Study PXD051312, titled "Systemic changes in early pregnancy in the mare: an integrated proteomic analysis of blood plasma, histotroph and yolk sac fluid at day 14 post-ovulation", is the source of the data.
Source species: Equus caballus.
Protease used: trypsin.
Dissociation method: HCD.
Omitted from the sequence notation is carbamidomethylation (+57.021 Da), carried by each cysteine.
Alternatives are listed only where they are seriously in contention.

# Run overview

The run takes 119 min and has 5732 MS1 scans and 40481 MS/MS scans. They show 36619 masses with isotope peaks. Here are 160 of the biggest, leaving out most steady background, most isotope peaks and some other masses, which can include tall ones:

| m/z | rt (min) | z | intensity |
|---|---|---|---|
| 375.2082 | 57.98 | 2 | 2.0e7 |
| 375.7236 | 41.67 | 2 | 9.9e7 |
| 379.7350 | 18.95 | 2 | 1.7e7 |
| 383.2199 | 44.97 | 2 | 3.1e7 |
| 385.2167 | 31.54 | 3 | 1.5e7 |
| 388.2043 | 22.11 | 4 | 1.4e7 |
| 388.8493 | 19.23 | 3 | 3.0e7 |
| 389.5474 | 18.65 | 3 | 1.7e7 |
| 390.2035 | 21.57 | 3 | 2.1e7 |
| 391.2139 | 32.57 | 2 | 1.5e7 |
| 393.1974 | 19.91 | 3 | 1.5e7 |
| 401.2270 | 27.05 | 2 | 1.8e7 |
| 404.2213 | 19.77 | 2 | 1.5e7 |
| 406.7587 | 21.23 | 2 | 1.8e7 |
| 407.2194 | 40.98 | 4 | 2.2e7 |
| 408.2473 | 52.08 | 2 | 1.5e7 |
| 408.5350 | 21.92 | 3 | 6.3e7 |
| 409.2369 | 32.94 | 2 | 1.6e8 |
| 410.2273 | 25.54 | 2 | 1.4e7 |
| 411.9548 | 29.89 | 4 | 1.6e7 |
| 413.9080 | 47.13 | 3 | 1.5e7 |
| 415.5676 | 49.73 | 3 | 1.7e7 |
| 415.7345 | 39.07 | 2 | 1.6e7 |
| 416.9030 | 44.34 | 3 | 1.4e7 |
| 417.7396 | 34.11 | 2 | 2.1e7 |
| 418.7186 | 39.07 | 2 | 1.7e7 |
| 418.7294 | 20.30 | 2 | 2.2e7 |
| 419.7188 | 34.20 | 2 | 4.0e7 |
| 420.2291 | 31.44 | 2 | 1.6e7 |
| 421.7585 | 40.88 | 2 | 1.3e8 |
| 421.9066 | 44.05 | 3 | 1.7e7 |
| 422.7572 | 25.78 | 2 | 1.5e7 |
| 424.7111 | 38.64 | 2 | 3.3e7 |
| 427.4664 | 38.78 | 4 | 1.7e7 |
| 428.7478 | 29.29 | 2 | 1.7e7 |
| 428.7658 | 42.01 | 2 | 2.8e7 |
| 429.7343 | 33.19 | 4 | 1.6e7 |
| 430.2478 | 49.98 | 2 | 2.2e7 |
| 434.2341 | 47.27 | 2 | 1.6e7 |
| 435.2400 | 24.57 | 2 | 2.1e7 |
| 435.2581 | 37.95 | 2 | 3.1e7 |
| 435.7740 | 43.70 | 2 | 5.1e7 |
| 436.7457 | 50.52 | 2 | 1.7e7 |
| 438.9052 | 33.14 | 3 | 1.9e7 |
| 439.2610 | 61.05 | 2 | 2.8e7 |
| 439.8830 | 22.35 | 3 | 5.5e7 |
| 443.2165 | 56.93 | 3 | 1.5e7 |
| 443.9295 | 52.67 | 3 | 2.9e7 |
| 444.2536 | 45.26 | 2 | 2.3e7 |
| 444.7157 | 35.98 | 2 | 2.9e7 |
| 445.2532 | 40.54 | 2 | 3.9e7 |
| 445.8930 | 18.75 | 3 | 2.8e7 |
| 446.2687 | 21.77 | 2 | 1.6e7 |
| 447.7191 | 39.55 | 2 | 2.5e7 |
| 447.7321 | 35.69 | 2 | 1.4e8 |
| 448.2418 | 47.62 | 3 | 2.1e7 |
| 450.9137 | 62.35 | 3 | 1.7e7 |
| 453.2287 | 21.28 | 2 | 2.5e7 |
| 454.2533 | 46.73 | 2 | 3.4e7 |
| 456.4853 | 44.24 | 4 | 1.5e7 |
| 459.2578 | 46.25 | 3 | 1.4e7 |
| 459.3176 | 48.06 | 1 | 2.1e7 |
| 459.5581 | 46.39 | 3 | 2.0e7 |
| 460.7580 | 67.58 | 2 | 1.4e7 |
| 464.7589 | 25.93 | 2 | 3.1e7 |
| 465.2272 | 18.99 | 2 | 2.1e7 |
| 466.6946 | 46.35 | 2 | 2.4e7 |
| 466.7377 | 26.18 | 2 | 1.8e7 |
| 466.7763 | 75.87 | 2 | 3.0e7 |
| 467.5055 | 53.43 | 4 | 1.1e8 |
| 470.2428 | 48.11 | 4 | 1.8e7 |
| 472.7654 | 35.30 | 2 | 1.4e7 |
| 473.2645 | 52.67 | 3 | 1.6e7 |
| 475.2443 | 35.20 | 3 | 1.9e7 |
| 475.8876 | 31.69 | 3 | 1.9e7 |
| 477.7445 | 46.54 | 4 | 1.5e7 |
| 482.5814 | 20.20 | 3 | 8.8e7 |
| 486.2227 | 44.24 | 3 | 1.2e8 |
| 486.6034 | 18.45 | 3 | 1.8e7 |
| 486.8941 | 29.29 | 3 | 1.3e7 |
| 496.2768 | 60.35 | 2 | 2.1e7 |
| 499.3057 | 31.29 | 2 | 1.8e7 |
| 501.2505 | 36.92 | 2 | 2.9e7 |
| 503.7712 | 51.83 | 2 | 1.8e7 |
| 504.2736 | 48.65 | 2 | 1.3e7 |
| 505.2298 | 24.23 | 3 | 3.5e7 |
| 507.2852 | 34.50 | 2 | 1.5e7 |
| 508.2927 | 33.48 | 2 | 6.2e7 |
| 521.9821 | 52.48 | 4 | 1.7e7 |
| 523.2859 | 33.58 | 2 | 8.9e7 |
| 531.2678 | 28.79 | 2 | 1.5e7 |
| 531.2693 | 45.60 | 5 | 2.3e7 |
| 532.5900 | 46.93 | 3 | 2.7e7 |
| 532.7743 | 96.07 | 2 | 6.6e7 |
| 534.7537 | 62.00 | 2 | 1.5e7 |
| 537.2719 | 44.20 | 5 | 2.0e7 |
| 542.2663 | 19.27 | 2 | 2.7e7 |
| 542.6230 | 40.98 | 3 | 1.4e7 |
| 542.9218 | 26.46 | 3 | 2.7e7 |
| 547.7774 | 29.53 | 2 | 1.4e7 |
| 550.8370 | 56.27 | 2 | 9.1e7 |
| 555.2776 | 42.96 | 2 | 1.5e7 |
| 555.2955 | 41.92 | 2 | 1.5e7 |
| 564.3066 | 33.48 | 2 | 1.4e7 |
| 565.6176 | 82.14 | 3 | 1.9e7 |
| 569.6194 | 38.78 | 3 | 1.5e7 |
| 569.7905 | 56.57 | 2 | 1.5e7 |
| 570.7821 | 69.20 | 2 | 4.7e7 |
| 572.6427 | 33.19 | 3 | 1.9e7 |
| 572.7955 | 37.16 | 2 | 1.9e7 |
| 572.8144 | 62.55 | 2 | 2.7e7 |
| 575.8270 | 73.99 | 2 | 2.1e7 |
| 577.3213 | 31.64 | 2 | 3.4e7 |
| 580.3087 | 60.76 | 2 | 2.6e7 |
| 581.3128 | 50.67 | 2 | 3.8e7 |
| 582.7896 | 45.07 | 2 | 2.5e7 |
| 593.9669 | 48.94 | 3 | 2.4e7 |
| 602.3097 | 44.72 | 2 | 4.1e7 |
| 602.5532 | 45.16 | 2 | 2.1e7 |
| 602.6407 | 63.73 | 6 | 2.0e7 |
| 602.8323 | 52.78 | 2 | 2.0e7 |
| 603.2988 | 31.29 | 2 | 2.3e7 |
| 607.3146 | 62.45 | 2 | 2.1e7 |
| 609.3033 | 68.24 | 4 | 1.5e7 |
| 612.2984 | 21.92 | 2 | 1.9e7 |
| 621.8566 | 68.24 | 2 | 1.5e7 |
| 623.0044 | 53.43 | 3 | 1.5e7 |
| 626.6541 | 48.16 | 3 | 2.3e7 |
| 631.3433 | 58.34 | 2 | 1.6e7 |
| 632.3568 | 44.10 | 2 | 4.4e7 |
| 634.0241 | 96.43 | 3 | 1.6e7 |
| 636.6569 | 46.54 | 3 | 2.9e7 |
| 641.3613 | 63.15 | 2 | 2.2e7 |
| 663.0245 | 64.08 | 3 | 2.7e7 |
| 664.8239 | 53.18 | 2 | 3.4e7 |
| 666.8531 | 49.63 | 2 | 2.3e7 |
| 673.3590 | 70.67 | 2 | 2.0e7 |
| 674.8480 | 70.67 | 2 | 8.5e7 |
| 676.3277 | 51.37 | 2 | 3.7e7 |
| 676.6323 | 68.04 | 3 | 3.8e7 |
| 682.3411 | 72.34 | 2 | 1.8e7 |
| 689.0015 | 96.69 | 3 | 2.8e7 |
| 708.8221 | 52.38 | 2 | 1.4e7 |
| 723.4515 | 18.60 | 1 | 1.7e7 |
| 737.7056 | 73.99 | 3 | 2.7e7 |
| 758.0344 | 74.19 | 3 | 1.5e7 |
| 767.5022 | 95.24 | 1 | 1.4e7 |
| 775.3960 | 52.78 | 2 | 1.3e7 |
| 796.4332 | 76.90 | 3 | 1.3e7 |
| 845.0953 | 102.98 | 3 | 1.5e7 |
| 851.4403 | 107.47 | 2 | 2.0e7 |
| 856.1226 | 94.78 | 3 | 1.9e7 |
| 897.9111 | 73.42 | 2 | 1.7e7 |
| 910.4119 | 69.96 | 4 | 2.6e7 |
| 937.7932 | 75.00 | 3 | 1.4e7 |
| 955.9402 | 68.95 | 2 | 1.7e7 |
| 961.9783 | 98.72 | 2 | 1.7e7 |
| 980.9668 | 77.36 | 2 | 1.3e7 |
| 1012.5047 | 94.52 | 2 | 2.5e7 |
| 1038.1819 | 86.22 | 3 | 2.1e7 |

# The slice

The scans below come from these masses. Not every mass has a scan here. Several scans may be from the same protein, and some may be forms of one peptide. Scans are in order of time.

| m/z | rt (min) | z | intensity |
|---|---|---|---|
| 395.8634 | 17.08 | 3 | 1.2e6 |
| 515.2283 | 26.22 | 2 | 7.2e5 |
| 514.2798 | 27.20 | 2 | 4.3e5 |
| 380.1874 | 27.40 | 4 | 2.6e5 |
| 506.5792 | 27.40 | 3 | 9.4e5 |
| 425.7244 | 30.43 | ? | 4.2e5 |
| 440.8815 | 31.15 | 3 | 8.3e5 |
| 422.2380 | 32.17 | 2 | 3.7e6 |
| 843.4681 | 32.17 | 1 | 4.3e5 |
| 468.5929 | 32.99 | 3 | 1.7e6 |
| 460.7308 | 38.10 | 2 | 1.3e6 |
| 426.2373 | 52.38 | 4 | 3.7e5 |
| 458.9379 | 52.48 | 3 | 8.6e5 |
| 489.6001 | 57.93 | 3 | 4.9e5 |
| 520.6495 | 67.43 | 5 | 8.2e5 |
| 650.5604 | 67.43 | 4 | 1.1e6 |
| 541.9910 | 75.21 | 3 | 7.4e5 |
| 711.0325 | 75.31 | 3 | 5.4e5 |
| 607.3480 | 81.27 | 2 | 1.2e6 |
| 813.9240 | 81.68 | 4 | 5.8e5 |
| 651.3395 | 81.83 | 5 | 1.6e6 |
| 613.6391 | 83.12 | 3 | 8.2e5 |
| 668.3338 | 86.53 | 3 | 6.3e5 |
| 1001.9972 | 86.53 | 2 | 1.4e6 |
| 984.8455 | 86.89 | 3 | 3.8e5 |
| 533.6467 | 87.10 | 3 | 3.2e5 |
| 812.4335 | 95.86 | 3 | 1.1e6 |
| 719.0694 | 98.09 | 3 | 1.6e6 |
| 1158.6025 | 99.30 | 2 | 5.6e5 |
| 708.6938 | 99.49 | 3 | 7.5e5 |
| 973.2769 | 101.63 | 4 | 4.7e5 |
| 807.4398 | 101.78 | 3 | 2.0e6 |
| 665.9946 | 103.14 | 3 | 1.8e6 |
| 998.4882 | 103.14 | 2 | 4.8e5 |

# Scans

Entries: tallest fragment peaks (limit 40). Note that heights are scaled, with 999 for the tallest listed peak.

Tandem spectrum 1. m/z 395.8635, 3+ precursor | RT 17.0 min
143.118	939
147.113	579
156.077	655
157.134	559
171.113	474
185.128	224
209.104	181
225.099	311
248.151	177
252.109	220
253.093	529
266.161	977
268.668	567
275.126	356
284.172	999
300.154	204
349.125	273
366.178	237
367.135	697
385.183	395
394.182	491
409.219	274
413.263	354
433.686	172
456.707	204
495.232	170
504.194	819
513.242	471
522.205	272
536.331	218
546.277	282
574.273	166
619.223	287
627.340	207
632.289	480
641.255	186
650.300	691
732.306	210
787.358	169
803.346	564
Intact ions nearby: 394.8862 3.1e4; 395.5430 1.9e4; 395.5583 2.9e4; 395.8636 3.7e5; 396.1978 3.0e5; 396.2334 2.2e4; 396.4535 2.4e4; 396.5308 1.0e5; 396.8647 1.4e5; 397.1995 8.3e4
First choice: VALDHHNDHK, 0.99
Source protein: Cytoplasmic aconitate hydratase (ACO1, A0A9L0STE1)
Peak labels: y1 (147.113), y2 (284.172), y4 (513.242), y5 (650.300), y6 (787.358), y6²⁺ (394.182), b2 (171.113), y2-H2O (266.161), y4-H2O (495.232), y5-H2O (632.289), a2 (143.118), int ALD (300.154), int LDH (366.178), int HND (367.135), int DHHN (504.194)

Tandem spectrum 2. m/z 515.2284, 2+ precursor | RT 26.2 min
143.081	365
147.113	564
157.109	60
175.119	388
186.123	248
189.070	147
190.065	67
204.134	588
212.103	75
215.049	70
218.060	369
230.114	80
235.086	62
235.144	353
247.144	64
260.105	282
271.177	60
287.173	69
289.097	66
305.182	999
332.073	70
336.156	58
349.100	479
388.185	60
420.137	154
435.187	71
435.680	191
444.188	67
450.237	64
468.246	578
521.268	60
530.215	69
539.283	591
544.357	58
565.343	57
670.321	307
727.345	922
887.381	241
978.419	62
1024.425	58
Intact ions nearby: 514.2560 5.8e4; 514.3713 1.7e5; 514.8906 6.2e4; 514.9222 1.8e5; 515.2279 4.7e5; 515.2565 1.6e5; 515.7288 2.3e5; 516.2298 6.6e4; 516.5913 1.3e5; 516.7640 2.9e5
First choice: AACGMAYTGK, 0.99
Source protein: transketolase (TKT, A0A9L0RPM9)
Peak labels: y1 (147.113), y2 (204.134), y3 (305.182), y4 (468.246), y5 (539.283), y6 (670.321), y7 (727.345), y8 (887.381), y8²⁺ (444.188), b2 (143.081), y2-H2O (186.123), y3-H2O (287.173), y4-H2O (450.237), y5-H2O (521.268), y8-H2O²⁺ (435.187), y8-NH3²⁺ (435.680), int GM (189.070), int CG-CO (190.065), int CG (218.060), int GMA (260.105), int ACG (289.097), int AYT (336.156), int CGM (349.100), int ACGM (420.137)

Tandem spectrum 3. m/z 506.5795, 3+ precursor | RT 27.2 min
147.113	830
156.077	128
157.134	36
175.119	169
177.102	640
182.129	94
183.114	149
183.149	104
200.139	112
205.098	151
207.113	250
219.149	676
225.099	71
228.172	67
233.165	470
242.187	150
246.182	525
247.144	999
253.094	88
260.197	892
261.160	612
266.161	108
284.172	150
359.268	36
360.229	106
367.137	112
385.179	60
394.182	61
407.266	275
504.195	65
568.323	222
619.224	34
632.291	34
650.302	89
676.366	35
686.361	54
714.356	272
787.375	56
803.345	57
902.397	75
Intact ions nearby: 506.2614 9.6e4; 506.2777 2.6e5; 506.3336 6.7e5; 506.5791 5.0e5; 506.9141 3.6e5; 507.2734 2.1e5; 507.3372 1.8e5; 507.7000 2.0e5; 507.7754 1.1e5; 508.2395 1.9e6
Relative to scan 1, the neutral mass is about 332.15 Da heavier. Recurring here: scan 1's y1, y2, y5, y6 and y6²⁺.
First choice: GFQVALDHHNDHK, 0.99
Source protein: Cytoplasmic aconitate hydratase (ACO1, A0A9L0STE1)
Peak labels: y1 (147.113), y2 (284.172), y5 (650.302), y6 (787.375), y6²⁺ (394.182), y7 (902.397), b2 (205.098), y2-H2O (266.161), y5-H2O (632.291), y6-H2O²⁺ (385.179), b7-NH3 (714.356), a2 (177.102), int HND (367.137), int DHHN (504.195)

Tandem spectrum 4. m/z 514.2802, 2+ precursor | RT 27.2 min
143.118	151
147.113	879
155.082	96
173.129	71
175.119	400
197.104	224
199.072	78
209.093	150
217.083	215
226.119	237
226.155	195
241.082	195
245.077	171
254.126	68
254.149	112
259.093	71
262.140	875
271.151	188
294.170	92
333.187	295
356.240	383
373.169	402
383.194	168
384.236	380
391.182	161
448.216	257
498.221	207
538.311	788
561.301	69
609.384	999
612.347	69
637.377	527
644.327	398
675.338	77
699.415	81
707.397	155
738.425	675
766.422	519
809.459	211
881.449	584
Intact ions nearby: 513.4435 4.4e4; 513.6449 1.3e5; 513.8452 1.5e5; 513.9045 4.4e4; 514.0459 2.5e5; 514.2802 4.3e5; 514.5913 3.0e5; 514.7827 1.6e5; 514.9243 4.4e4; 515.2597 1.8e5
First choice: GRGIPGVEDK, 0.99
Source protein: transketolase (TKT, A0A9L0RPM9)
Peak labels: y1 (147.113), y2 (262.140), y3 (391.182), y6 (644.327), b3 (271.151), b4 (384.236), b6 (538.311), b7 (637.377), b8 (766.422), b9 (881.449), y3-H2O (373.169), b2-NH3 (197.104), b3-NH3 (254.126), a4 (356.240), a7 (609.384), a8 (738.425), int PG (155.082), int ED-CO (217.083), int ED (245.077), int PGV (254.149), int PGVE (383.194), int PGVED (498.221)
Likely co-fragmented peptide: HRVIGSGCNLDSAR/3 at m/z 514.59, with y1 (175.119), b2 (294.170), y3 (333.187), y4 (448.216), y5 (561.301), y6 (675.338), b7 (707.397)

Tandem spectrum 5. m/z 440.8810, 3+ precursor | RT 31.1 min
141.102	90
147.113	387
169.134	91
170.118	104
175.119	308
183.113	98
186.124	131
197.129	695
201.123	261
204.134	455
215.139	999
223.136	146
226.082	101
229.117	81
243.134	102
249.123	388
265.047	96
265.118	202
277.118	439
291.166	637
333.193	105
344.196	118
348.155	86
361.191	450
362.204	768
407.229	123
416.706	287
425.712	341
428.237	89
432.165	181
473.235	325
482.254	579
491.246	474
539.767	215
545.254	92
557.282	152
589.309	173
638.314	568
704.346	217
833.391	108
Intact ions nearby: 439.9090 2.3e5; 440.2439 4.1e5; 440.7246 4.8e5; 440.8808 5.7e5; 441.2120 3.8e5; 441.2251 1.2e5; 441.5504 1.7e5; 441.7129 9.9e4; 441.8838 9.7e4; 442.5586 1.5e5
First choice: NQDLEFERNR, 0.99
Source protein: Cytoplasmic aconitate hydratase (ACO1, A0A9L0STE1)
Peak labels: y1 (175.119), y3²⁺ (223.136), y5²⁺ (361.191), y6²⁺ (425.712), y7²⁺ (482.254), y8²⁺ (539.767), y3-NH3 (428.237), y4-NH3 (557.282), y5-NH3 (704.346), y6-NH3 (833.391), y6-H2O²⁺ (416.706), b2-NH3 (226.082)

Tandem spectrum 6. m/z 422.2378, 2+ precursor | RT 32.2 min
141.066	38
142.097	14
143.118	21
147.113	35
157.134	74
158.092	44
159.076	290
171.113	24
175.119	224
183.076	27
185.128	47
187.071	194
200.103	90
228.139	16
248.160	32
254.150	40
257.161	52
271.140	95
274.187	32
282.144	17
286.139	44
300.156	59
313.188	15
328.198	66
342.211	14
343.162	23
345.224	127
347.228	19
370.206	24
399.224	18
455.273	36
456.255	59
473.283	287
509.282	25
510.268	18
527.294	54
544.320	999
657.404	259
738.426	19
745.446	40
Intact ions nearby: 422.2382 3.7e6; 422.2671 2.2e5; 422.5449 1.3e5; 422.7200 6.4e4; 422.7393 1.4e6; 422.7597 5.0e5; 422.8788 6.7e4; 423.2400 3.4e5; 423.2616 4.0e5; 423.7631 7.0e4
First choice: DAIAQAVR, 0.99
Source protein: transketolase (TKT, A0A9L0RPM9)
Peak labels: y1 (175.119), y2 (274.187), y3 (345.224), y4 (473.283), y5 (544.320), y6 (657.404), b2 (187.071), b3 (300.156), y1-NH3 (158.092), y2-NH3 (257.161), y3-NH3 (328.198), y4-H2O (455.273), y4-NH3 (456.255), y5-NH3 (527.294), b3-H2O (282.144), a2 (159.076), int AV-CO (143.118), int AI-CO (157.134), int AV (171.113), int AI (185.128), int AQ (200.103), int AQA (271.140), int IAQ (313.188), int AQAV (370.206)

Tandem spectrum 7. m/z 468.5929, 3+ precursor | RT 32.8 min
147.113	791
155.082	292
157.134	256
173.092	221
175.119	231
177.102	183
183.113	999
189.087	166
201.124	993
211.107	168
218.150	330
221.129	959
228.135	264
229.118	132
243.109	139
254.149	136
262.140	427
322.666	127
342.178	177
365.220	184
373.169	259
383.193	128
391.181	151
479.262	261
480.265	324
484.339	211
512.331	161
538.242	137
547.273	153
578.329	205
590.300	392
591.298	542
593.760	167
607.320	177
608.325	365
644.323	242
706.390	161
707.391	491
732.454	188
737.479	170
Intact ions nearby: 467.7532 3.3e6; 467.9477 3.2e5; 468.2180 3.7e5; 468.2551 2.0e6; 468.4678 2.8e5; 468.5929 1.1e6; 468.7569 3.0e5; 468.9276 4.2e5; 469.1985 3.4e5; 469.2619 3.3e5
Against scan 4, this peptide measures about 376.21 Da heavier. Recurring here: scan 4's y1, y2, y3 and y6.
First choice: TFKGRGIPGVEDK, 0.99
Source protein: transketolase (TKT, A0A9L0RPM9)
Peak labels: y1 (147.113), y2 (262.140), y3 (391.181), y5 (547.273), y6 (644.323), y6²⁺ (322.666), y11²⁺ (578.329), y3-H2O (373.169), a2 (221.129), int PGV (254.149), int PGVE (383.193)
Likely co-fragmented peptide: EVVQNFAK/2 at m/z 467.75, with y2 (218.150), b2 (229.118), y3 (365.220), y4 (479.262), y5 (607.320), y6 (706.390)

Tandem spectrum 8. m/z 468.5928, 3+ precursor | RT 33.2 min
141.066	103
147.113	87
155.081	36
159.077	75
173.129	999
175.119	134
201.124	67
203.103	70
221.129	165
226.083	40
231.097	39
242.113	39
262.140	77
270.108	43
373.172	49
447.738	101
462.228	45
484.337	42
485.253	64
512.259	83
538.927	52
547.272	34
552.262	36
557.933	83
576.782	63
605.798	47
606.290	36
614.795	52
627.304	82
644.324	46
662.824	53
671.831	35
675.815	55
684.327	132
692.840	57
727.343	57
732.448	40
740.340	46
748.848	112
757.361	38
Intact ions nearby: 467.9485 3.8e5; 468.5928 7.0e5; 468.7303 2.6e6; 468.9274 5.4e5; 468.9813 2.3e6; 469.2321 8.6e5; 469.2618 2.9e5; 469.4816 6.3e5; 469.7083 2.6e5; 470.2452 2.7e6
Same precursor as scan 7 and at about the same time. Shared peaks include scan 7's y1, y2, y5 and y6.
First choice: TFKGRGIPGVEDK, 0.90
Source protein: transketolase (TKT, A0A9L0RPM9)
Peak labels: y1 (147.113), y2 (262.140), y5 (547.272), y6 (644.324), y3-H2O (373.172), y6-NH3 (627.304), a2 (221.129)

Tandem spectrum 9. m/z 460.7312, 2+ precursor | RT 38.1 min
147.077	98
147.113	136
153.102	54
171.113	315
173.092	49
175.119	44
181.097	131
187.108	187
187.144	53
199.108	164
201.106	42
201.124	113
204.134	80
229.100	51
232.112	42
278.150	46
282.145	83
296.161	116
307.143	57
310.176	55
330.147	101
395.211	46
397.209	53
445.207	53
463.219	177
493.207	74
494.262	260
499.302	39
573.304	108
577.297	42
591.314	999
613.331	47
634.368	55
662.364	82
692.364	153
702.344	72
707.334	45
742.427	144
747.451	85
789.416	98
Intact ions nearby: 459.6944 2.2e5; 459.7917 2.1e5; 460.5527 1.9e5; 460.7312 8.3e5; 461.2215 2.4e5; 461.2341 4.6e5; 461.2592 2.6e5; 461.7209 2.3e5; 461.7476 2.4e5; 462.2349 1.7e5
First choice: MPTPPSYK, 0.99
Source protein: transketolase (TKT, A0A9L0RPM9)
Peak labels: y1 (147.113), y2 (310.176), y3 (397.209), y4 (494.262), y5 (591.314), y5²⁺ (296.161), y6 (692.364), y7 (789.416), y7²⁺ (395.211), b2 (229.100), b3 (330.147), y5-H2O (573.304), a2 (201.106), int PT-CO (171.113), int PT-H2O (181.097), int PT (199.108), int PPS (282.145), int PPSY (445.207)

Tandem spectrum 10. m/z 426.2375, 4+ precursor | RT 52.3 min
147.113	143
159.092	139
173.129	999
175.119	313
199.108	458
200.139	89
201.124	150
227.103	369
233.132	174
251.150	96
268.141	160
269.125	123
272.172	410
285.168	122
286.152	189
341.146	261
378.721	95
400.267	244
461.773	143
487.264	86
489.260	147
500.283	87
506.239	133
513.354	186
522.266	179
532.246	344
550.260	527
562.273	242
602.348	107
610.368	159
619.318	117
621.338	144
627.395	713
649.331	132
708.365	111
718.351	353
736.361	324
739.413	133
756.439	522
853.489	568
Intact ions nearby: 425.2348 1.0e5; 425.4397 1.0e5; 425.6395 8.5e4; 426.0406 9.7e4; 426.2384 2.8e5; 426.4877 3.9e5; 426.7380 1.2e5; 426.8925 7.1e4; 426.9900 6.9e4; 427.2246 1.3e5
First choice: ERYTVSIPENLKPR, 0.99
Source protein: Cytoplasmic aconitate hydratase (ACO1, A0A9L0STE1)
Peak labels: y1 (175.119), y2 (272.172), y3 (400.267), y4 (513.354), y5 (627.395), y6 (756.439), y6²⁺ (378.721), y7 (853.489), y7³⁺ (285.168), b2 (286.152), b4 (550.260), b5 (649.331), b6 (736.361), y5-NH3 (610.368), y6-NH3 (739.413), b2-H2O (268.141), b2-NH3 (269.125), b6-H2O (718.351), a4 (522.266), a5 (621.338), a6 (708.365), int TV-CO (173.129), int PE-CO (199.108), int TV (201.124), int PE (227.103), int PEN (341.146)

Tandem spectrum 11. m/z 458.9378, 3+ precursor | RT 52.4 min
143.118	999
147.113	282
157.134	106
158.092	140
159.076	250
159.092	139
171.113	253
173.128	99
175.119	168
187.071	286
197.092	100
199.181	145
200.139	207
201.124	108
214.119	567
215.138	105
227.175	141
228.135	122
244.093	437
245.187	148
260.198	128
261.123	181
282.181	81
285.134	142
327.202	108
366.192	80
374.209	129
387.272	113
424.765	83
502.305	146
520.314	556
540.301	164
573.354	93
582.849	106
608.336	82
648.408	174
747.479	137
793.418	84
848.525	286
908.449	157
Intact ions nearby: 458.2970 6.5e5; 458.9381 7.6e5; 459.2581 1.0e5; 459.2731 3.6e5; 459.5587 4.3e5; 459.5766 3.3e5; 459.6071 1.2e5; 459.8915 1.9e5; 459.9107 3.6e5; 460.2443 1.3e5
First choice: AVDAGLTVKPYIK, 0.99
Source protein: Cytoplasmic aconitate hydratase (ACO1, A0A9L0STE1)
Peak labels: y1 (147.113), y2 (260.198), y4 (520.314), y5 (648.408), y6 (747.479), y7 (848.525), y7²⁺ (424.765), b2 (171.113), y4-H2O (502.305), a2 (143.118), int DAG (244.093), int PYI (374.209)

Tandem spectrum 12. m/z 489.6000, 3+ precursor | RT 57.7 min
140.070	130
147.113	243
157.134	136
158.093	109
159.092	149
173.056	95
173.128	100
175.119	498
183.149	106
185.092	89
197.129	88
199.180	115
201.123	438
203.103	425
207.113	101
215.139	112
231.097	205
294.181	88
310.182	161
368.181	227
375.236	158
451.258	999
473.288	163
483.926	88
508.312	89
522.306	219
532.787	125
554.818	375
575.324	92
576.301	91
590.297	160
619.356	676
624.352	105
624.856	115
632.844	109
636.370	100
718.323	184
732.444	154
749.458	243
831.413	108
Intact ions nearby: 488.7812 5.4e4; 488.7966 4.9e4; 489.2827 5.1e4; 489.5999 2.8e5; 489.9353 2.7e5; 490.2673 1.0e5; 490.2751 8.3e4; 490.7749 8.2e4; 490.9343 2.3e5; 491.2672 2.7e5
First choice: DSRYGRLPFSIR, 0.99
Source protein: Cytoplasmic aconitate hydratase (ACO1, A0A9L0STE1)
Peak labels: y1 (175.119), y3 (375.236), y4 (522.306), y5 (619.356), y5²⁺ (310.182), y6 (732.444), y8²⁺ (473.288), y9²⁺ (554.818), y11³⁺ (451.258), b6²⁺ (368.181), b10²⁺ (590.297), y1-NH3 (158.093), y10-NH3²⁺ (624.352), b6-NH3 (718.323), b7-NH3 (831.413), precursor-NH3³⁺ (483.926), int SI-CO (173.128), int SI (201.123), y10-NH3²⁺ isotope (624.856)

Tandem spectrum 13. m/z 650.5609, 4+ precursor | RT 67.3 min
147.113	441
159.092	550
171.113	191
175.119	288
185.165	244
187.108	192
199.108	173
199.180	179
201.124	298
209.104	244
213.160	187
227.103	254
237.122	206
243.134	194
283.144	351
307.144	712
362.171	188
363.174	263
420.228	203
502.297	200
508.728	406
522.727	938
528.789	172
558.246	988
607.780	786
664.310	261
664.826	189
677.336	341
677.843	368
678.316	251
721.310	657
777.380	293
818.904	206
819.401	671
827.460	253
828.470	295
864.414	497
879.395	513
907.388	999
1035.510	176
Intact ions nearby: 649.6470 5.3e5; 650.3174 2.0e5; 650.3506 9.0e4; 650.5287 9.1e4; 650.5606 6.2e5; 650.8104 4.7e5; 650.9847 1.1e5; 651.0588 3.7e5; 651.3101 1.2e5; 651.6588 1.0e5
First choice: RCEAFGWHAVIVDGHSVEELCK, 0.99
Source protein: transketolase (TKT, A0A9L0RPM9)
Peak labels: y1 (147.113), y2 (307.144), y3 (420.228), y5 (678.316), y6 (777.380), y7 (864.414), b6 (721.310), b7 (907.388), b8²⁺ (522.727), b9²⁺ (558.246), b10²⁺ (607.780), a7 (879.395), int AV (171.113), int VI-CO (185.165), int SV (187.108), int HA (209.104), int VI (213.160), int EL (243.134), imm W (159.092)

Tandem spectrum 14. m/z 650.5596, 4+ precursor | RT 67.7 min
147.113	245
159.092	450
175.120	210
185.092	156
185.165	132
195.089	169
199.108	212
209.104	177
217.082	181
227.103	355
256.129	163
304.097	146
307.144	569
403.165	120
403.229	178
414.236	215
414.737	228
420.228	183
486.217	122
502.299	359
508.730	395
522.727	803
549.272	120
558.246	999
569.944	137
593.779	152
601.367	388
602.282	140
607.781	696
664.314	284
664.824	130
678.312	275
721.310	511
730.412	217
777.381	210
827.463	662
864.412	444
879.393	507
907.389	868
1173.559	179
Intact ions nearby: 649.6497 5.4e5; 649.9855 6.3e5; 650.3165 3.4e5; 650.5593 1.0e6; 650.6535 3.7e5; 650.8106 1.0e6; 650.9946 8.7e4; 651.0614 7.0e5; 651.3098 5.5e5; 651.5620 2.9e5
Same precursor as scan 13 and at about the same time. The peaks in common include scan 13's b9²⁺, b10²⁺, y1, y2, y3, y5, y6 and y7.
First choice: RCEAFGWHAVIVDGHSVEELCK, 0.99
Source protein: transketolase (TKT, A0A9L0RPM9)
Peak labels: y1 (147.113), y2 (307.144), y3 (420.228), y4 (549.272), y5 (678.312), y6 (777.381), y7 (864.412), b6 (721.310), b7 (907.389), b8²⁺ (522.727), b9²⁺ (558.246), b10²⁺ (607.781), a7 (879.393), int GH (195.089), int HA (209.104), int ELC (403.165), imm W (159.092)

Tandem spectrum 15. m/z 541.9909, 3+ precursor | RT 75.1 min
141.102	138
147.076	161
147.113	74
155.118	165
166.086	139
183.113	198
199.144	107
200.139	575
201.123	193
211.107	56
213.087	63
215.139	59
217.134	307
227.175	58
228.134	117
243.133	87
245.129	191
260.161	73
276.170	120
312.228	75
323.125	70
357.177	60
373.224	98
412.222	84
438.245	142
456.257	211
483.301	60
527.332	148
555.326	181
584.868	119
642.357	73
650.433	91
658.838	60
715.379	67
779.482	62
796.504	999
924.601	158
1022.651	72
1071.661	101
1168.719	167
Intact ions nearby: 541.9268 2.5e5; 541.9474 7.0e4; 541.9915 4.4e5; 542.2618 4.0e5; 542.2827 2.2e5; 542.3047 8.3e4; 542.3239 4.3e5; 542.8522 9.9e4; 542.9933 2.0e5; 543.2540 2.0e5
First choice: NIEVPFKPARVILQ, 0.99
Source protein: Cytoplasmic aconitate hydratase (ACO1, A0A9L0STE1)
Peak labels: y1 (147.076), y2 (260.161), y7 (796.504), y8 (924.601), y9 (1071.661), y10 (1168.719), y10²⁺ (584.868), b2 (228.134), b3 (357.177), y2-NH3 (243.133), y7-NH3 (779.482), b2-NH3 (211.107), a2 (200.139), int PF-CO (217.134), int IL (227.175), int PF (245.129), int FK (276.170), int PFK (373.224), int PARVIL (650.433)

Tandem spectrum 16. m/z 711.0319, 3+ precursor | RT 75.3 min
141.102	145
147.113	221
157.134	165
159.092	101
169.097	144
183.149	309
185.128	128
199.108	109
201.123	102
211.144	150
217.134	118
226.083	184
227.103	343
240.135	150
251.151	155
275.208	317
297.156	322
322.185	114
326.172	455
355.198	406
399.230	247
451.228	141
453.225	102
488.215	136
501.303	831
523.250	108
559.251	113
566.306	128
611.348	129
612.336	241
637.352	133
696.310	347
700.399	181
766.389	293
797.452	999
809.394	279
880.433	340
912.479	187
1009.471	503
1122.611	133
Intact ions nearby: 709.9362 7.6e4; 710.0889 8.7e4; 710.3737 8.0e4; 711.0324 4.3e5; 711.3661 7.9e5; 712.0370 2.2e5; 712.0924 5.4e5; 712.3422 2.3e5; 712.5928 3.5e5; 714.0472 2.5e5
First choice: (+42.01)-SNPFAHLAEPLDPAQPEKK, 0.99
Source protein: Cytoplasmic aconitate hydratase (ACO1, A0A9L0STE1)
Peak labels: y1 (147.113), y2 (275.208), y4 (501.303), y6 (700.399), y7 (797.452), y7²⁺ (399.230), y8 (912.479), y10 (1122.611), b4 (488.215), b5 (559.251), b6 (696.310), b7 (809.394), b8 (880.433), b9 (1009.471), y5-H2O (611.348), y5-NH3 (612.336), b2-H2O (226.083), int PA-CO (141.102), int LA-CO (157.134), int PA (169.097), int PL-CO (183.149), int LA (185.128), int EP-CO (199.108), int PL (211.144), int EP (227.103), int HL (251.151), int PAQ (297.156), int AHL (322.185), int PLD (326.172), int PEK (355.198), int HLAE (451.228), int PFAH (453.225), int PAQPE (523.250), int PFAHL (566.306)

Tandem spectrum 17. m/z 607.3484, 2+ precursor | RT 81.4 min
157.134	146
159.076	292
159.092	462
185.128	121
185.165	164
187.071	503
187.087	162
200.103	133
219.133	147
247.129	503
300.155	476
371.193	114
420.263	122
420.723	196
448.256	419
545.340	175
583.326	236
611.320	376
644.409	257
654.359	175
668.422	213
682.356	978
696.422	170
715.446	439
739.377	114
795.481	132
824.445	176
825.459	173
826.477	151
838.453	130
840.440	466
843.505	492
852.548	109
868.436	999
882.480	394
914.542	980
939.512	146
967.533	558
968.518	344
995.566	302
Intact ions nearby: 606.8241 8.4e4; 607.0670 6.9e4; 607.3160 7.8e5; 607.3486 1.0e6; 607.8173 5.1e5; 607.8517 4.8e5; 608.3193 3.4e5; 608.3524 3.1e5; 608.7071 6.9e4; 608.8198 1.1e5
Against scan 6, the neutral mass is about 370.22 Da heavier. Recurring here: that scan's b2 and b3. Moved by the same mass: scan 6's y1 to 545.340 (y5 here), y2 to 644.409 (y6 here), y3 to 715.446 (y7 here), y4 to 843.505 (y8 here), y5 to 914.542 (y9 here).
First choice: DAIAQAVRGLVT, 0.99
Source protein: transketolase (TKT, A0A9L0RPM9)
Peak labels: y2 (219.133), y5 (545.340), y6 (644.409), y7 (715.446), y8 (843.505), y9 (914.542), b2 (187.071), b3 (300.155), b4 (371.193), b8 (825.459), b9 (882.480), b10 (995.566), y8-NH3 (826.477), a2 (159.076)

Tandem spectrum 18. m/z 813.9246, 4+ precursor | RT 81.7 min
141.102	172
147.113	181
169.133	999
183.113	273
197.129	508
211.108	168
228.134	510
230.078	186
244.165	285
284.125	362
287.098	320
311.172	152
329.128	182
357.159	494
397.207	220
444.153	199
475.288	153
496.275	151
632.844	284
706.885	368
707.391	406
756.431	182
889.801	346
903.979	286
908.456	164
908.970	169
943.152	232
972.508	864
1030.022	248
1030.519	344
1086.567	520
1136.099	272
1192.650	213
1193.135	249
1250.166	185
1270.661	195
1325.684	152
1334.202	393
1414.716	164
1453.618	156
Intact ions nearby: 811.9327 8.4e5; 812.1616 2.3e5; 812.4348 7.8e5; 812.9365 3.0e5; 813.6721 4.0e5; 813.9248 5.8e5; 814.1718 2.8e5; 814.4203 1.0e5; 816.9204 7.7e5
First choice: INPVCPADLVIDHSIQVDFNRRTDSLQK selected as M+2, 0.90
Source protein: Cytoplasmic aconitate hydratase (ACO1, A0A9L0STE1)
Peak labels: y1 (147.113), y4 (475.288), y10²⁺ (632.844), y15²⁺ (903.979), y16²⁺ (972.508), y17²⁺ (1030.022), y18²⁺ (1086.567), y19²⁺ (1136.099), y21²⁺ (1250.166), y23²⁺ (1334.202), y23³⁺ (889.801), y24³⁺ (943.152), b2 (228.134), b11 (1192.650), y23-NH3²⁺ (1325.684), b2-NH3 (211.108), int PV-CO (169.133), int PV (197.129), int PAD (284.125), int NPV (311.172), int CPA (329.128), int PVC (357.159), int PADL (397.207), int CPAD (444.153), int PADLV (496.275), y17²⁺ isotope (1030.519)

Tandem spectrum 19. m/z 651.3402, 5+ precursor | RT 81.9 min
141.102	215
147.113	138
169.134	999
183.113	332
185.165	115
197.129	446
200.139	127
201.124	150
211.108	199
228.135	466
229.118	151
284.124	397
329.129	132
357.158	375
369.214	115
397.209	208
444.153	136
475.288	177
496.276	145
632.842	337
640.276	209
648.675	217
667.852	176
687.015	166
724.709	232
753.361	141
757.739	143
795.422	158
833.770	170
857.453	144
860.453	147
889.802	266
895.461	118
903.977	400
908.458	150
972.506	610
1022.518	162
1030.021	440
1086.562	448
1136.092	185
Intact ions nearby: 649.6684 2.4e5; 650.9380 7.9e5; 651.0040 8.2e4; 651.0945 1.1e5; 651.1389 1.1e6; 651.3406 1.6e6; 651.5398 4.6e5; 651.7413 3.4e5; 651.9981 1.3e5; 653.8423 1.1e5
First choice: INPVCPADLVIDHSIQVDFNRRTDSLQK selected as M+2, 0.99
Source protein: Cytoplasmic aconitate hydratase (ACO1, A0A9L0STE1)
Peak labels: y1 (147.113), y4 (475.288), y10²⁺ (632.842), y14²⁺ (860.453), y15²⁺ (903.977), y16²⁺ (972.506), y16³⁺ (648.675), y17²⁺ (1030.021), y17³⁺ (687.015), y18²⁺ (1086.562), y18³⁺ (724.709), y19²⁺ (1136.092), y19³⁺ (757.739), y20³⁺ (795.422), y21³⁺ (833.770), y22³⁺ (857.453), y23³⁺ (889.802), b2 (228.135), y15-NH3²⁺ (895.461), b2-NH3 (211.108), a2 (200.139), int PV-CO (169.134), int SI-H2O (183.113), int PV (197.129), int SI (201.124), int DL (229.118), int PAD (284.124), int CPA (329.129), int PVC (357.158), int PADL (397.209), int CPAD (444.153), int PADLV (496.276), int PVCPAD (640.276)

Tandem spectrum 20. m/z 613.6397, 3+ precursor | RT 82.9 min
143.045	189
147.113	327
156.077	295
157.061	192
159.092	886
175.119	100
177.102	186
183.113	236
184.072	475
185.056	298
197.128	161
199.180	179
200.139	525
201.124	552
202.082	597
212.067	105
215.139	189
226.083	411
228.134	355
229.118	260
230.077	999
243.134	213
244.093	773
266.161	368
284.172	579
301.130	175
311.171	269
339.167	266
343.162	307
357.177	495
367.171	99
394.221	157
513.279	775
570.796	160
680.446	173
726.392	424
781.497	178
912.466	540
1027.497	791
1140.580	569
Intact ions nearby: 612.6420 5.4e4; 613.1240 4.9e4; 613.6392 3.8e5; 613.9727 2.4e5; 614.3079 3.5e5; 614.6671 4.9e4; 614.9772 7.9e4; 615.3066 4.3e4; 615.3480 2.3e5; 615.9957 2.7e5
First choice: NDIENILDWNVTQHK, 0.99
Source protein: Cytoplasmic aconitate hydratase (ACO1, A0A9L0STE1)
Peak labels: y1 (147.113), y2 (284.172), y4 (513.279), y6 (726.392), y7 (912.466), y8 (1027.497), y9 (1140.580), y9²⁺ (570.796), b2 (230.077), b3 (343.162), y2-H2O (266.161), y3-H2O (394.221), b2-H2O (212.067), a2 (202.082), int VT-H2O (183.113), int NI-CO (200.139), int VT (201.124), int IE-CO (215.139), int EN-H2O (226.083), int NI (228.134), int DI (229.118), int IE (243.134), int EN (244.093), int WN (301.130), int IEN-H2O (339.167), int IEN (357.177), int TQH (367.171), imm W (159.092)

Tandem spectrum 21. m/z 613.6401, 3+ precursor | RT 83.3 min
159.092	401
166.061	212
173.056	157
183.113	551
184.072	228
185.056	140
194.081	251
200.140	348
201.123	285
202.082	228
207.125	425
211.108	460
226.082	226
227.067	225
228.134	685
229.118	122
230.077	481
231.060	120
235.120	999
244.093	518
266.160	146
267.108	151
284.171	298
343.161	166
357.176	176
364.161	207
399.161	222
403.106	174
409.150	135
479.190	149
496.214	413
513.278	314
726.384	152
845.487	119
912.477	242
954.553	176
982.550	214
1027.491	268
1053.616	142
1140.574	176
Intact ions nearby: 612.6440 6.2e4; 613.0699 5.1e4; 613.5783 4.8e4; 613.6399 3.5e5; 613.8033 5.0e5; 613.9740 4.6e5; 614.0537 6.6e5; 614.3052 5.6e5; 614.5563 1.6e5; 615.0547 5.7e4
Same precursor as scan 20 and at about the same time. Shared peaks include scan 20's b2, b3, y2, y4, y6, y7, y8 and y9.
First choice: NDIENILDWNVTQHK, 0.99
Source protein: Cytoplasmic aconitate hydratase (ACO1, A0A9L0STE1)
Peak labels: y2 (284.171), y4 (513.278), y6 (726.384), y7 (912.477), y8 (1027.491), y9 (1140.574), b2 (230.077), b3 (343.161), y2-H2O (266.160), a2 (202.082), int IEN (357.176), imm W (159.092)

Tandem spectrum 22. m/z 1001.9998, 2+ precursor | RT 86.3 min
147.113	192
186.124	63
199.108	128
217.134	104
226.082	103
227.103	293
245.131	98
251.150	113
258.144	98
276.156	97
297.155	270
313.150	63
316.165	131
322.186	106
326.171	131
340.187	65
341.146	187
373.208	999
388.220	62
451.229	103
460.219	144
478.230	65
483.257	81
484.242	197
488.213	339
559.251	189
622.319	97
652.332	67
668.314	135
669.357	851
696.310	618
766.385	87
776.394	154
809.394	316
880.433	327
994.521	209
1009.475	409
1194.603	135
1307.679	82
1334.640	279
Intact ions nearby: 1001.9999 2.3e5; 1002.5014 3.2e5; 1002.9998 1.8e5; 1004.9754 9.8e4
Compared with scan 16, the neutral mass is about 128.09 Da lighter. The peaks in common include scan 16's b4, b5, b6, b7, b8, b9 and y1. Moved by the same mass: that scan's y4 to 373.208 (y3 here), y7 to 669.357 (y6 here), y10 to 994.521 (y9 here).
First choice: (+42.01)-SNPFAHLAEPLDPAQPEK, 0.99
Source protein: Cytoplasmic aconitate hydratase (ACO1, A0A9L0STE1)
Peak labels: y1 (147.113), y2 (276.156), y3 (373.208), y6 (669.357), y9 (994.521), y11 (1194.603), y12 (1307.679), b3 (341.146), b4 (488.213), b5 (559.251), b6 (696.310), b7 (809.394), b8 (880.433), b9 (1009.475), b12 (1334.640), y2-H2O (258.144), y4-H2O (483.257), y4-NH3 (484.242), y6-NH3 (652.332), b2-H2O (226.082), a3 (313.150), a4 (460.219), a6 (668.314), int EP-CO (199.108), int EP (227.103), int HL (251.150), int PAQ (297.155), int PFA (316.165), int AHL (322.186), int PLD (326.171), int EPL (340.187), int HLAE (451.229), int PLDPAQ (622.319)

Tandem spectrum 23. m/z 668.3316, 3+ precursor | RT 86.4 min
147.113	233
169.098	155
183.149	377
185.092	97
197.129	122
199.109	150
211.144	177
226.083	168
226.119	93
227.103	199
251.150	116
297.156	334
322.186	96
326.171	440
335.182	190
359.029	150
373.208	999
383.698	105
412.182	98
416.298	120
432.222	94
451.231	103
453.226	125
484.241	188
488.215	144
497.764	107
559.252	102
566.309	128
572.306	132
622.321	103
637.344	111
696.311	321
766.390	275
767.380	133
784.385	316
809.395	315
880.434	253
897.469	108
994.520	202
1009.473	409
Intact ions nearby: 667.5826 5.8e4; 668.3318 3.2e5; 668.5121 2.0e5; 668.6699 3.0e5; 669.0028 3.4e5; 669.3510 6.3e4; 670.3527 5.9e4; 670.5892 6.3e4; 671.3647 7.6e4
The same neutral mass as scan 22, in a different charge state and at about the same time. Recurring here: scan 22's b5, b6, b7, b8, b9, y1, y3 and y9.
First choice: (+42.01)-SNPFAHLAEPLDPAQPEK, 0.99
Source protein: Cytoplasmic aconitate hydratase (ACO1, A0A9L0STE1)
Peak labels: y1 (147.113), y3 (373.208), y5 (572.306), y6²⁺ (335.182), y7 (784.385), y8 (897.469), y9 (994.520), y9²⁺ (497.764), b4 (488.215), b5 (559.252), b6 (696.311), b7 (809.395), b8 (880.434), b9 (1009.473), y4-NH3 (484.241), b2-H2O (226.083), int PA (169.098), int PL-CO (183.149), int EP-CO (199.109), int PL (211.144), int QP (226.119), int EP (227.103), int HL (251.150), int PAQ (297.156), int AHL (322.186), int PLD (326.171), int DPAQ (412.182), int HLAE (451.231), int PFAH (453.226), int PFAHL (566.309), int PLDPAQ (622.321), int PFAHLA (637.344)

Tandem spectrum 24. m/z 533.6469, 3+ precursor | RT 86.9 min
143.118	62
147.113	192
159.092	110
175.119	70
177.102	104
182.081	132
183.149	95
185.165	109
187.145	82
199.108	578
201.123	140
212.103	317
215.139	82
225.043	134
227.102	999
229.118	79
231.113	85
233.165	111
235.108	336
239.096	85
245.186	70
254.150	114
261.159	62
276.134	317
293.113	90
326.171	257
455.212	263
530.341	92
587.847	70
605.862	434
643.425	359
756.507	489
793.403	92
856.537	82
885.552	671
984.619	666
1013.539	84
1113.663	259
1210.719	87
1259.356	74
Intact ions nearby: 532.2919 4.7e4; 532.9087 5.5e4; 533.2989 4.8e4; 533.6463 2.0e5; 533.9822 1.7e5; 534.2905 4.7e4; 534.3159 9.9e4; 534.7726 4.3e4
First choice: AGFLPEVELLNLRK, 0.99
Source protein: transketolase (TKT, A0A9L0RPM9)
Peak labels: y1 (147.113), y4 (530.341), y5 (643.425), y6 (756.507), y7 (885.552), y8 (984.619), y9 (1113.663), y10 (1210.719), y10²⁺ (605.862), b3 (276.134), int PE-CO (199.108), int EV-CO (201.123), int PE (227.102), int EV (229.118), int FL-CO (233.165), int FL (261.159), int PEV (326.171), int PEVE (455.212)

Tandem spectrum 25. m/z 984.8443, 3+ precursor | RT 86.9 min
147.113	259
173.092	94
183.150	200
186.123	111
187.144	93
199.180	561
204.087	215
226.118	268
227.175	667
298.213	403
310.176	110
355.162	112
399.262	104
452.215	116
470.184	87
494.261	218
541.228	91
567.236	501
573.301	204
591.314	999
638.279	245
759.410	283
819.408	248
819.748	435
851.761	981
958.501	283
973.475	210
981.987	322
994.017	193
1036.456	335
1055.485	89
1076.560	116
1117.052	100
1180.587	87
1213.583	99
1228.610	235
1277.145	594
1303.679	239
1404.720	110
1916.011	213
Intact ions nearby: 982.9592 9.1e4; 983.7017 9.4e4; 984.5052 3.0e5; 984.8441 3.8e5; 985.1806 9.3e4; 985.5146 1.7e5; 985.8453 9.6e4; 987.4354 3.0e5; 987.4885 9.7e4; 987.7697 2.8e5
First choice: ILATPPQEDAPSVN(+0.98)ITNIRMPTPPSYK selected as M+1, 0.90
Source protein: transketolase (TKT, A0A9L0RPM9)
Peak labels: y1 (147.113), y2 (310.176), y4 (494.261), y5 (591.314), y9 (1076.560), y11 (1303.679), y12 (1404.720), y13²⁺ (759.410), y17 (1916.011), y17²⁺ (958.501), y18²⁺ (994.017), y22²⁺ (1228.610), y23²⁺ (1277.145), b2 (227.175), b3 (298.213), b4 (399.262), y5-H2O (573.301), y8-NH3²⁺ (452.215), a2 (199.180), int AT (173.092), int PQ (226.118), int PQE (355.162), int PQEDA (541.228), int PPQEDA (638.279)

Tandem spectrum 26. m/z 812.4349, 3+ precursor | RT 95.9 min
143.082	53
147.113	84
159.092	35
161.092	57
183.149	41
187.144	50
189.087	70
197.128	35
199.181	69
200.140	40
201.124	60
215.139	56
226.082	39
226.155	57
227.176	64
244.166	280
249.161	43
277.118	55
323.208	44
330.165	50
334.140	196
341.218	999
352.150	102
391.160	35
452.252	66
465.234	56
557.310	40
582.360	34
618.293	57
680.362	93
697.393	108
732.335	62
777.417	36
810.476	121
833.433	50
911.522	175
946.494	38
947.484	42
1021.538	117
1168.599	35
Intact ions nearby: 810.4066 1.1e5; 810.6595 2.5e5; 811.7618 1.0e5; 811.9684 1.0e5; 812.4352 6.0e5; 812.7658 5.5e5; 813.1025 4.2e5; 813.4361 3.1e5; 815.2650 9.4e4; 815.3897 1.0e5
First choice: STYIKSPPFFENLTLDLQPPK, 0.99
Source protein: Cytoplasmic aconitate hydratase (ACO1, A0A9L0STE1)
Peak labels: y1 (147.113), y2 (244.166), y3 (341.218), y5 (582.360), y6 (697.393), y7 (810.476), y8 (911.522), b2 (189.087), b3 (352.150), b4 (465.234), b6 (680.362), b7 (777.417), b9 (1021.538), b10 (1168.599), y2-H2O (226.155), y3-H2O (323.208), y4-NH3 (452.252), b3-H2O (334.140), a2 (161.092), int LT-CO (187.144), int LT-H2O (197.128), int LT (215.139), int FE (277.118), int TLD (330.165), int FEN (391.160), int PPFFE (618.293), int PPFFEN (732.335)

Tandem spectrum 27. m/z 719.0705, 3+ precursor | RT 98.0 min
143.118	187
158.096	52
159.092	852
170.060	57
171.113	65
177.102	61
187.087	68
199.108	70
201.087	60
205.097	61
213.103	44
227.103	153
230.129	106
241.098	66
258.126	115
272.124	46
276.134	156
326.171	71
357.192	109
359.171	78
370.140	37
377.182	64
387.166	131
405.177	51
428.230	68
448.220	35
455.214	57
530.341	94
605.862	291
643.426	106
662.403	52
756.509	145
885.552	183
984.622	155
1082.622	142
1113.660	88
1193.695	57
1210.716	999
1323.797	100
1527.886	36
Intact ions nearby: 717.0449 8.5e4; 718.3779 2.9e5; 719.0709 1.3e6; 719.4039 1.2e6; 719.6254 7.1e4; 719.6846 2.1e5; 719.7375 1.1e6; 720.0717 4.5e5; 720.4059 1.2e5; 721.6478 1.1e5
Relative to scan 24, the neutral mass is about 556.27 Da heavier. Recurring here: scan 24's y4, y5, y6, y7, y8, y9, y10 and y10²⁺.
First choice: AVWAEAGFLPEVELLNLRK, 0.99
Source protein: transketolase (TKT, A0A9L0RPM9)
Peak labels: y4 (530.341), y5 (643.426), y6 (756.509), y7 (885.552), y8 (984.622), y9 (1113.660), y10 (1210.716), y10²⁺ (605.862), y11 (1323.797), y11²⁺ (662.403), y13 (1527.886), b2 (171.113), b3 (357.192), b4 (428.230), y10-NH3 (1193.695), a2 (143.118), int GF-CO (177.102), int PE-CO (199.108), int AE (201.087), int GF (205.097), int PE (227.103), int WA-CO (230.129), int WA (258.126), int AEA (272.124), int AGF (276.134), int PEV (326.171), int WAE (387.166), int EAGF (405.177), int PEVE (455.214), imm W (159.092)

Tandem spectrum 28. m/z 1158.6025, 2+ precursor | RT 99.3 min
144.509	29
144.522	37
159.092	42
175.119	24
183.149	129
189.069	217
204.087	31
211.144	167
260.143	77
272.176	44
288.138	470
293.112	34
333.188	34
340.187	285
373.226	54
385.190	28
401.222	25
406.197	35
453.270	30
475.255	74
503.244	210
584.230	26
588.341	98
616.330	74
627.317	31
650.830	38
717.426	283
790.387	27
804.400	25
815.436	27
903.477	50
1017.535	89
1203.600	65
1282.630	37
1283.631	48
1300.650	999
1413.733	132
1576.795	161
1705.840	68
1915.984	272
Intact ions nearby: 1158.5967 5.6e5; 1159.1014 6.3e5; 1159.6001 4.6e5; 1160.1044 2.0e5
First choice: MGVIPLEYLPGENADTLGLTGR, 0.99
Source protein: Cytoplasmic aconitate hydratase (ACO1, A0A9L0STE1)
Peak labels: y1 (175.119), y3 (333.188), y7 (717.426), y10 (1017.535), y12 (1203.600), y13 (1300.650), y13²⁺ (650.830), y15 (1576.795), y16 (1705.840), y18 (1915.984), b2 (189.069), b3 (288.138), b4 (401.222), y13-H2O (1282.630), y13-NH3 (1283.631), a3 (260.143), a4 (373.226), int IP-CO (183.149), int IP (211.144), int EY (293.112), int PLE (340.187), int LEY (406.197), int IPLE (453.270), int PGENAD (584.230), int PLEYL (616.330)

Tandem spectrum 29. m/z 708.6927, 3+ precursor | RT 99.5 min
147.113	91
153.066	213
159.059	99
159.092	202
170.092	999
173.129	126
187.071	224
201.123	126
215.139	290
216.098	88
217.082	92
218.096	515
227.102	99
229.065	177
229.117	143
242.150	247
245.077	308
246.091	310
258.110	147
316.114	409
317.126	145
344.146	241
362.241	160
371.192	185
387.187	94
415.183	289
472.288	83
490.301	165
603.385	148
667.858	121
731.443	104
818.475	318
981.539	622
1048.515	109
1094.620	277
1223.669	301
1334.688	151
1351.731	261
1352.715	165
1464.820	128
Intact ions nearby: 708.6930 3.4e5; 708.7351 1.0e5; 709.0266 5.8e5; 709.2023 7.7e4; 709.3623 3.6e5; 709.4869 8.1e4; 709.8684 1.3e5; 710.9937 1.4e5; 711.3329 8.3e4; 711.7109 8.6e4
First choice: NMADEVIQEIYSQIQSKK, 0.99
Source protein: transketolase (TKT, A0A9L0RPM9)
Peak labels: y1 (147.113), y3 (362.241), y4 (490.301), y5 (603.385), y6 (731.443), y7 (818.475), y8 (981.539), y9 (1094.620), y10 (1223.669), y11 (1351.731), y12 (1464.820), b2 (246.091), b3 (317.126), y4-H2O (472.288), y11-NH3 (1334.688), y11-NH3²⁺ (667.858), b2-NH3 (229.065), a2 (218.096), int AD (187.071), int EV-CO (201.123), int SQ (216.098), int DE-CO (217.082), int EV (229.117), int IQ (242.150), int DE (245.077), int QE (258.110), int ADE (316.114), int DEV (344.146), int IQE (371.192), int ADEV (415.183)

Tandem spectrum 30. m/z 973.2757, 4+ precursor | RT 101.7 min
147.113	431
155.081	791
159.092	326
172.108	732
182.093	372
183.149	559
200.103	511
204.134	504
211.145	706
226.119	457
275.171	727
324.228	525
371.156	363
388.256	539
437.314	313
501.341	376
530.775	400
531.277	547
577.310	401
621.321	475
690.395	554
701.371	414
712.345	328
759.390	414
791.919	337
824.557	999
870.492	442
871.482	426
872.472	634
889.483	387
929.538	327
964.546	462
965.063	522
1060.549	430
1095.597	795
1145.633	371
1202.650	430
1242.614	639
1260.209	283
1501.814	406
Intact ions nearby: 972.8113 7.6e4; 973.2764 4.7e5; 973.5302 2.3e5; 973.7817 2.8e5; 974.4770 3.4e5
First choice: QAPQTIHLPSGEILDVFDASERYQQAGLPLIILAGK selected as M+1, 0.90
Source protein: Cytoplasmic aconitate hydratase (ACO1, A0A9L0STE1)
Peak labels: y1 (147.113), y2 (204.134), y3 (275.171), y4 (388.256), y5 (501.341), y8 (824.557), y18²⁺ (964.546), y20²⁺ (1095.597), y22²⁺ (1202.650), b2 (200.103), b8 (889.483), b20²⁺ (1060.549), b2-H2O (182.093), b7-NH3 (759.390), b8-H2O (871.482), b8-NH3 (872.472), b12-NH3 (1242.614), b12-H2O²⁺ (621.321), b15-H2O²⁺ (791.919), a2 (172.108), int LP-CO (183.149), int LP (211.145), int PQ (226.119), int LPL (324.228), int PSGE (371.156), int LPLI (437.314), int PQTIH (577.310), int PQTIHL (690.395)

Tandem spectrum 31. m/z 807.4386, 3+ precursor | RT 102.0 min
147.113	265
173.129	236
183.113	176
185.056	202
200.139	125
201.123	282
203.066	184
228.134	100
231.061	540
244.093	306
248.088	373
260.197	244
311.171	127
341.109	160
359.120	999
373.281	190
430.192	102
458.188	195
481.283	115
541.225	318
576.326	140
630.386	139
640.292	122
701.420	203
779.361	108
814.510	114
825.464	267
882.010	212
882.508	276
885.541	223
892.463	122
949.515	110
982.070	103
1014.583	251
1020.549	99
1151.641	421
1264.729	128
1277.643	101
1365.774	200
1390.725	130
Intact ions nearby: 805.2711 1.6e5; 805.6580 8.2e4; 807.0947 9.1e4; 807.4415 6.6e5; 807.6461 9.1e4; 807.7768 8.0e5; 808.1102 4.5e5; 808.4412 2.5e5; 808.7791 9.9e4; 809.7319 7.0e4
First choice: DDQVTVIGAGVTLHEALAAADLLK, 0.99
Source protein: transketolase (TKT, A0A9L0RPM9)
Peak labels: y1 (147.113), y2 (260.197), y3 (373.281), y6 (630.386), y7 (701.420), y8 (814.510), y9 (885.541), y10 (1014.583), y11 (1151.641), y11²⁺ (576.326), y12 (1264.729), y13 (1365.774), y17²⁺ (825.464), y18²⁺ (882.010), y20²⁺ (982.070), b2 (231.061), b3 (359.120), b4 (458.188), b3-H2O (341.109), b5-H2O (541.225), b6-H2O (640.292), a2 (203.066), a4 (430.192), int VT-CO (173.129), int VT-H2O (183.113), int QV-CO (200.139), int VT (201.123), int QV (228.134), int DQ (244.093), y18²⁺ isotope (882.508)

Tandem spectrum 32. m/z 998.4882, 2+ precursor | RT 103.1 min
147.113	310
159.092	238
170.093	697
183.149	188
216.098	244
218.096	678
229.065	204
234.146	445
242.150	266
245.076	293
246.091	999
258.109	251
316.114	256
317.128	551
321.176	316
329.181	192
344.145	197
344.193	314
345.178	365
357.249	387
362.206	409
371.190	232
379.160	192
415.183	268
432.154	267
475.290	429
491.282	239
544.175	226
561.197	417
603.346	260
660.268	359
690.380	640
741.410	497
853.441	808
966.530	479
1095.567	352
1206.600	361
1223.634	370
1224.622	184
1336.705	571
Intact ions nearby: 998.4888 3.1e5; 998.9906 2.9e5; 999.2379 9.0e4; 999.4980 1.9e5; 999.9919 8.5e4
Against scan 29, the neutral mass is about 128.09 Da lighter. Shared peaks include that scan's b2, b3 and y1. Moved by the same mass: scan 29's y3 to 234.146 (y2 here), y4 to 362.206 (y3 here), y5 to 475.290 (y4 here), y6 to 603.346 (y5 here), y7 to 690.380 (y6 here).
First choice: NMADEVIQEIYSQIQSK, 0.99
Source protein: transketolase (TKT, A0A9L0RPM9)
Peak labels: y1 (147.113), y2 (234.146), y3 (362.206), y4 (475.290), y5 (603.346), y6 (690.380), y7 (853.441), y8 (966.530), y9 (1095.567), y10 (1223.634), y11 (1336.705), b2 (246.091), b3 (317.128), b4 (432.154), b5 (561.197), b6 (660.268), y3-H2O (344.193), y3-NH3 (345.178), y10-NH3 (1206.600), b2-NH3 (229.065), b5-NH3 (544.175), a2 (218.096), int SQ (216.098), int IQ (242.150), int DE (245.076), int QE (258.109), int ADE (316.114), int SQI (329.181), int DEV (344.145), int IQE (371.190), int YSQ (379.160), int ADEV (415.183)

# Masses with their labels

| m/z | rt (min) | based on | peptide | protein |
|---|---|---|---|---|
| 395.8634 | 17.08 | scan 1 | VALDHHNDHK | ACO1 |
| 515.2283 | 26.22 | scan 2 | AACGMAYTGK | TKT |
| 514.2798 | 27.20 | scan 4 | GRGIPGVEDK | TKT |
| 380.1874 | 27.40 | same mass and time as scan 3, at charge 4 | GFQVALDHHNDHK | ACO1 |
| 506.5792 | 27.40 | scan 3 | GFQVALDHHNDHK | ACO1 |
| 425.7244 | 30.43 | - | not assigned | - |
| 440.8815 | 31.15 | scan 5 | NQDLEFERNR | ACO1 |
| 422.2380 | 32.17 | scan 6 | DAIAQAVR | TKT |
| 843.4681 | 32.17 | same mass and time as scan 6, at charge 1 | DAIAQAVR | TKT |
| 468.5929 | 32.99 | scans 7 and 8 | TFKGRGIPGVEDK | TKT |
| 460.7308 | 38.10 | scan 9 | MPTPPSYK | TKT |
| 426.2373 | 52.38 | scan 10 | ERYTVSIPENLKPR | ACO1 |
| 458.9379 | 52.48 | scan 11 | AVDAGLTVKPYIK | ACO1 |
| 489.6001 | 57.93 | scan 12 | DSRYGRLPFSIR | ACO1 |
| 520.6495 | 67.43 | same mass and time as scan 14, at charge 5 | RCEAFGWHAVIVDGHSVEELCK | TKT |
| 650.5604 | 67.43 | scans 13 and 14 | RCEAFGWHAVIVDGHSVEELCK | TKT |
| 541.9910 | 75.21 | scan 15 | NIEVPFKPARVILQ | ACO1 |
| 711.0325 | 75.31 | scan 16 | (+42.01)-SNPFAHLAEPLDPAQPEKK | ACO1 |
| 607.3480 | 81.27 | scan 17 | DAIAQAVRGLVT | TKT |
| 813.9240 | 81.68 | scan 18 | INPVCPADLVIDHSIQVDFNRRTDSLQK selected as M+2 | ACO1 |
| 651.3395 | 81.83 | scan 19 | INPVCPADLVIDHSIQVDFNRRTDSLQK selected as M+2 | ACO1 |
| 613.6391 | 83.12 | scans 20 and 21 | NDIENILDWNVTQHK | ACO1 |
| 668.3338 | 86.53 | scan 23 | (+42.01)-SNPFAHLAEPLDPAQPEK | ACO1 |
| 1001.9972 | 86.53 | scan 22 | (+42.01)-SNPFAHLAEPLDPAQPEK | ACO1 |
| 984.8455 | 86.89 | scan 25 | ILATPPQEDAPSVN(+0.98)ITNIRMPTPPSYK selected as M+1 | TKT |
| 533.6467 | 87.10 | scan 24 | AGFLPEVELLNLRK | TKT |
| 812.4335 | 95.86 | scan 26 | STYIKSPPFFENLTLDLQPPK | ACO1 |
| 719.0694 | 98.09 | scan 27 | AVWAEAGFLPEVELLNLRK | TKT |
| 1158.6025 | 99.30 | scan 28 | MGVIPLEYLPGENADTLGLTGR | ACO1 |
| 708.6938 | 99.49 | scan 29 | NMADEVIQEIYSQIQSKK | TKT |
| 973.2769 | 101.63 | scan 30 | QAPQTIHLPSGEILDVFDASERYQQAGLPLIILAGK selected as M+1 | ACO1 |
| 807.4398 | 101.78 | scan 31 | DDQVTVIGAGVTLHEALAAADLLK | TKT |
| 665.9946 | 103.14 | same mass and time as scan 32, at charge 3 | NMADEVIQEIYSQIQSK | TKT |
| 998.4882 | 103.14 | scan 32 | NMADEVIQEIYSQIQSK | TKT |

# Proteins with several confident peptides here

- Scans 1, 3, 5, 10, 11, 12, 15, 16, 18, 19, 20, 21, 22, 23, 26, 28 and 30: 14 peptides of Cytoplasmic aconitate hydratase (ACO1, A0A9L0STE1). These scans cover residues 119-137, 146-157, 175-203, 231-268, 518-530, 573-585, 757-777, 854-889 and 928-963 of its 1006 residues.
- Scans 2, 4, 6, 7, 8, 9, 13, 14, 17, 24, 25, 27, 29, 31 and 32: 13 peptides of transketolase (TKT, A0A9L0RPM9). These scans cover residues 74-92, 121-130, 195-216, 232-244, 255-272, 274-300, 490-513 and 600-611 of its 613 residues.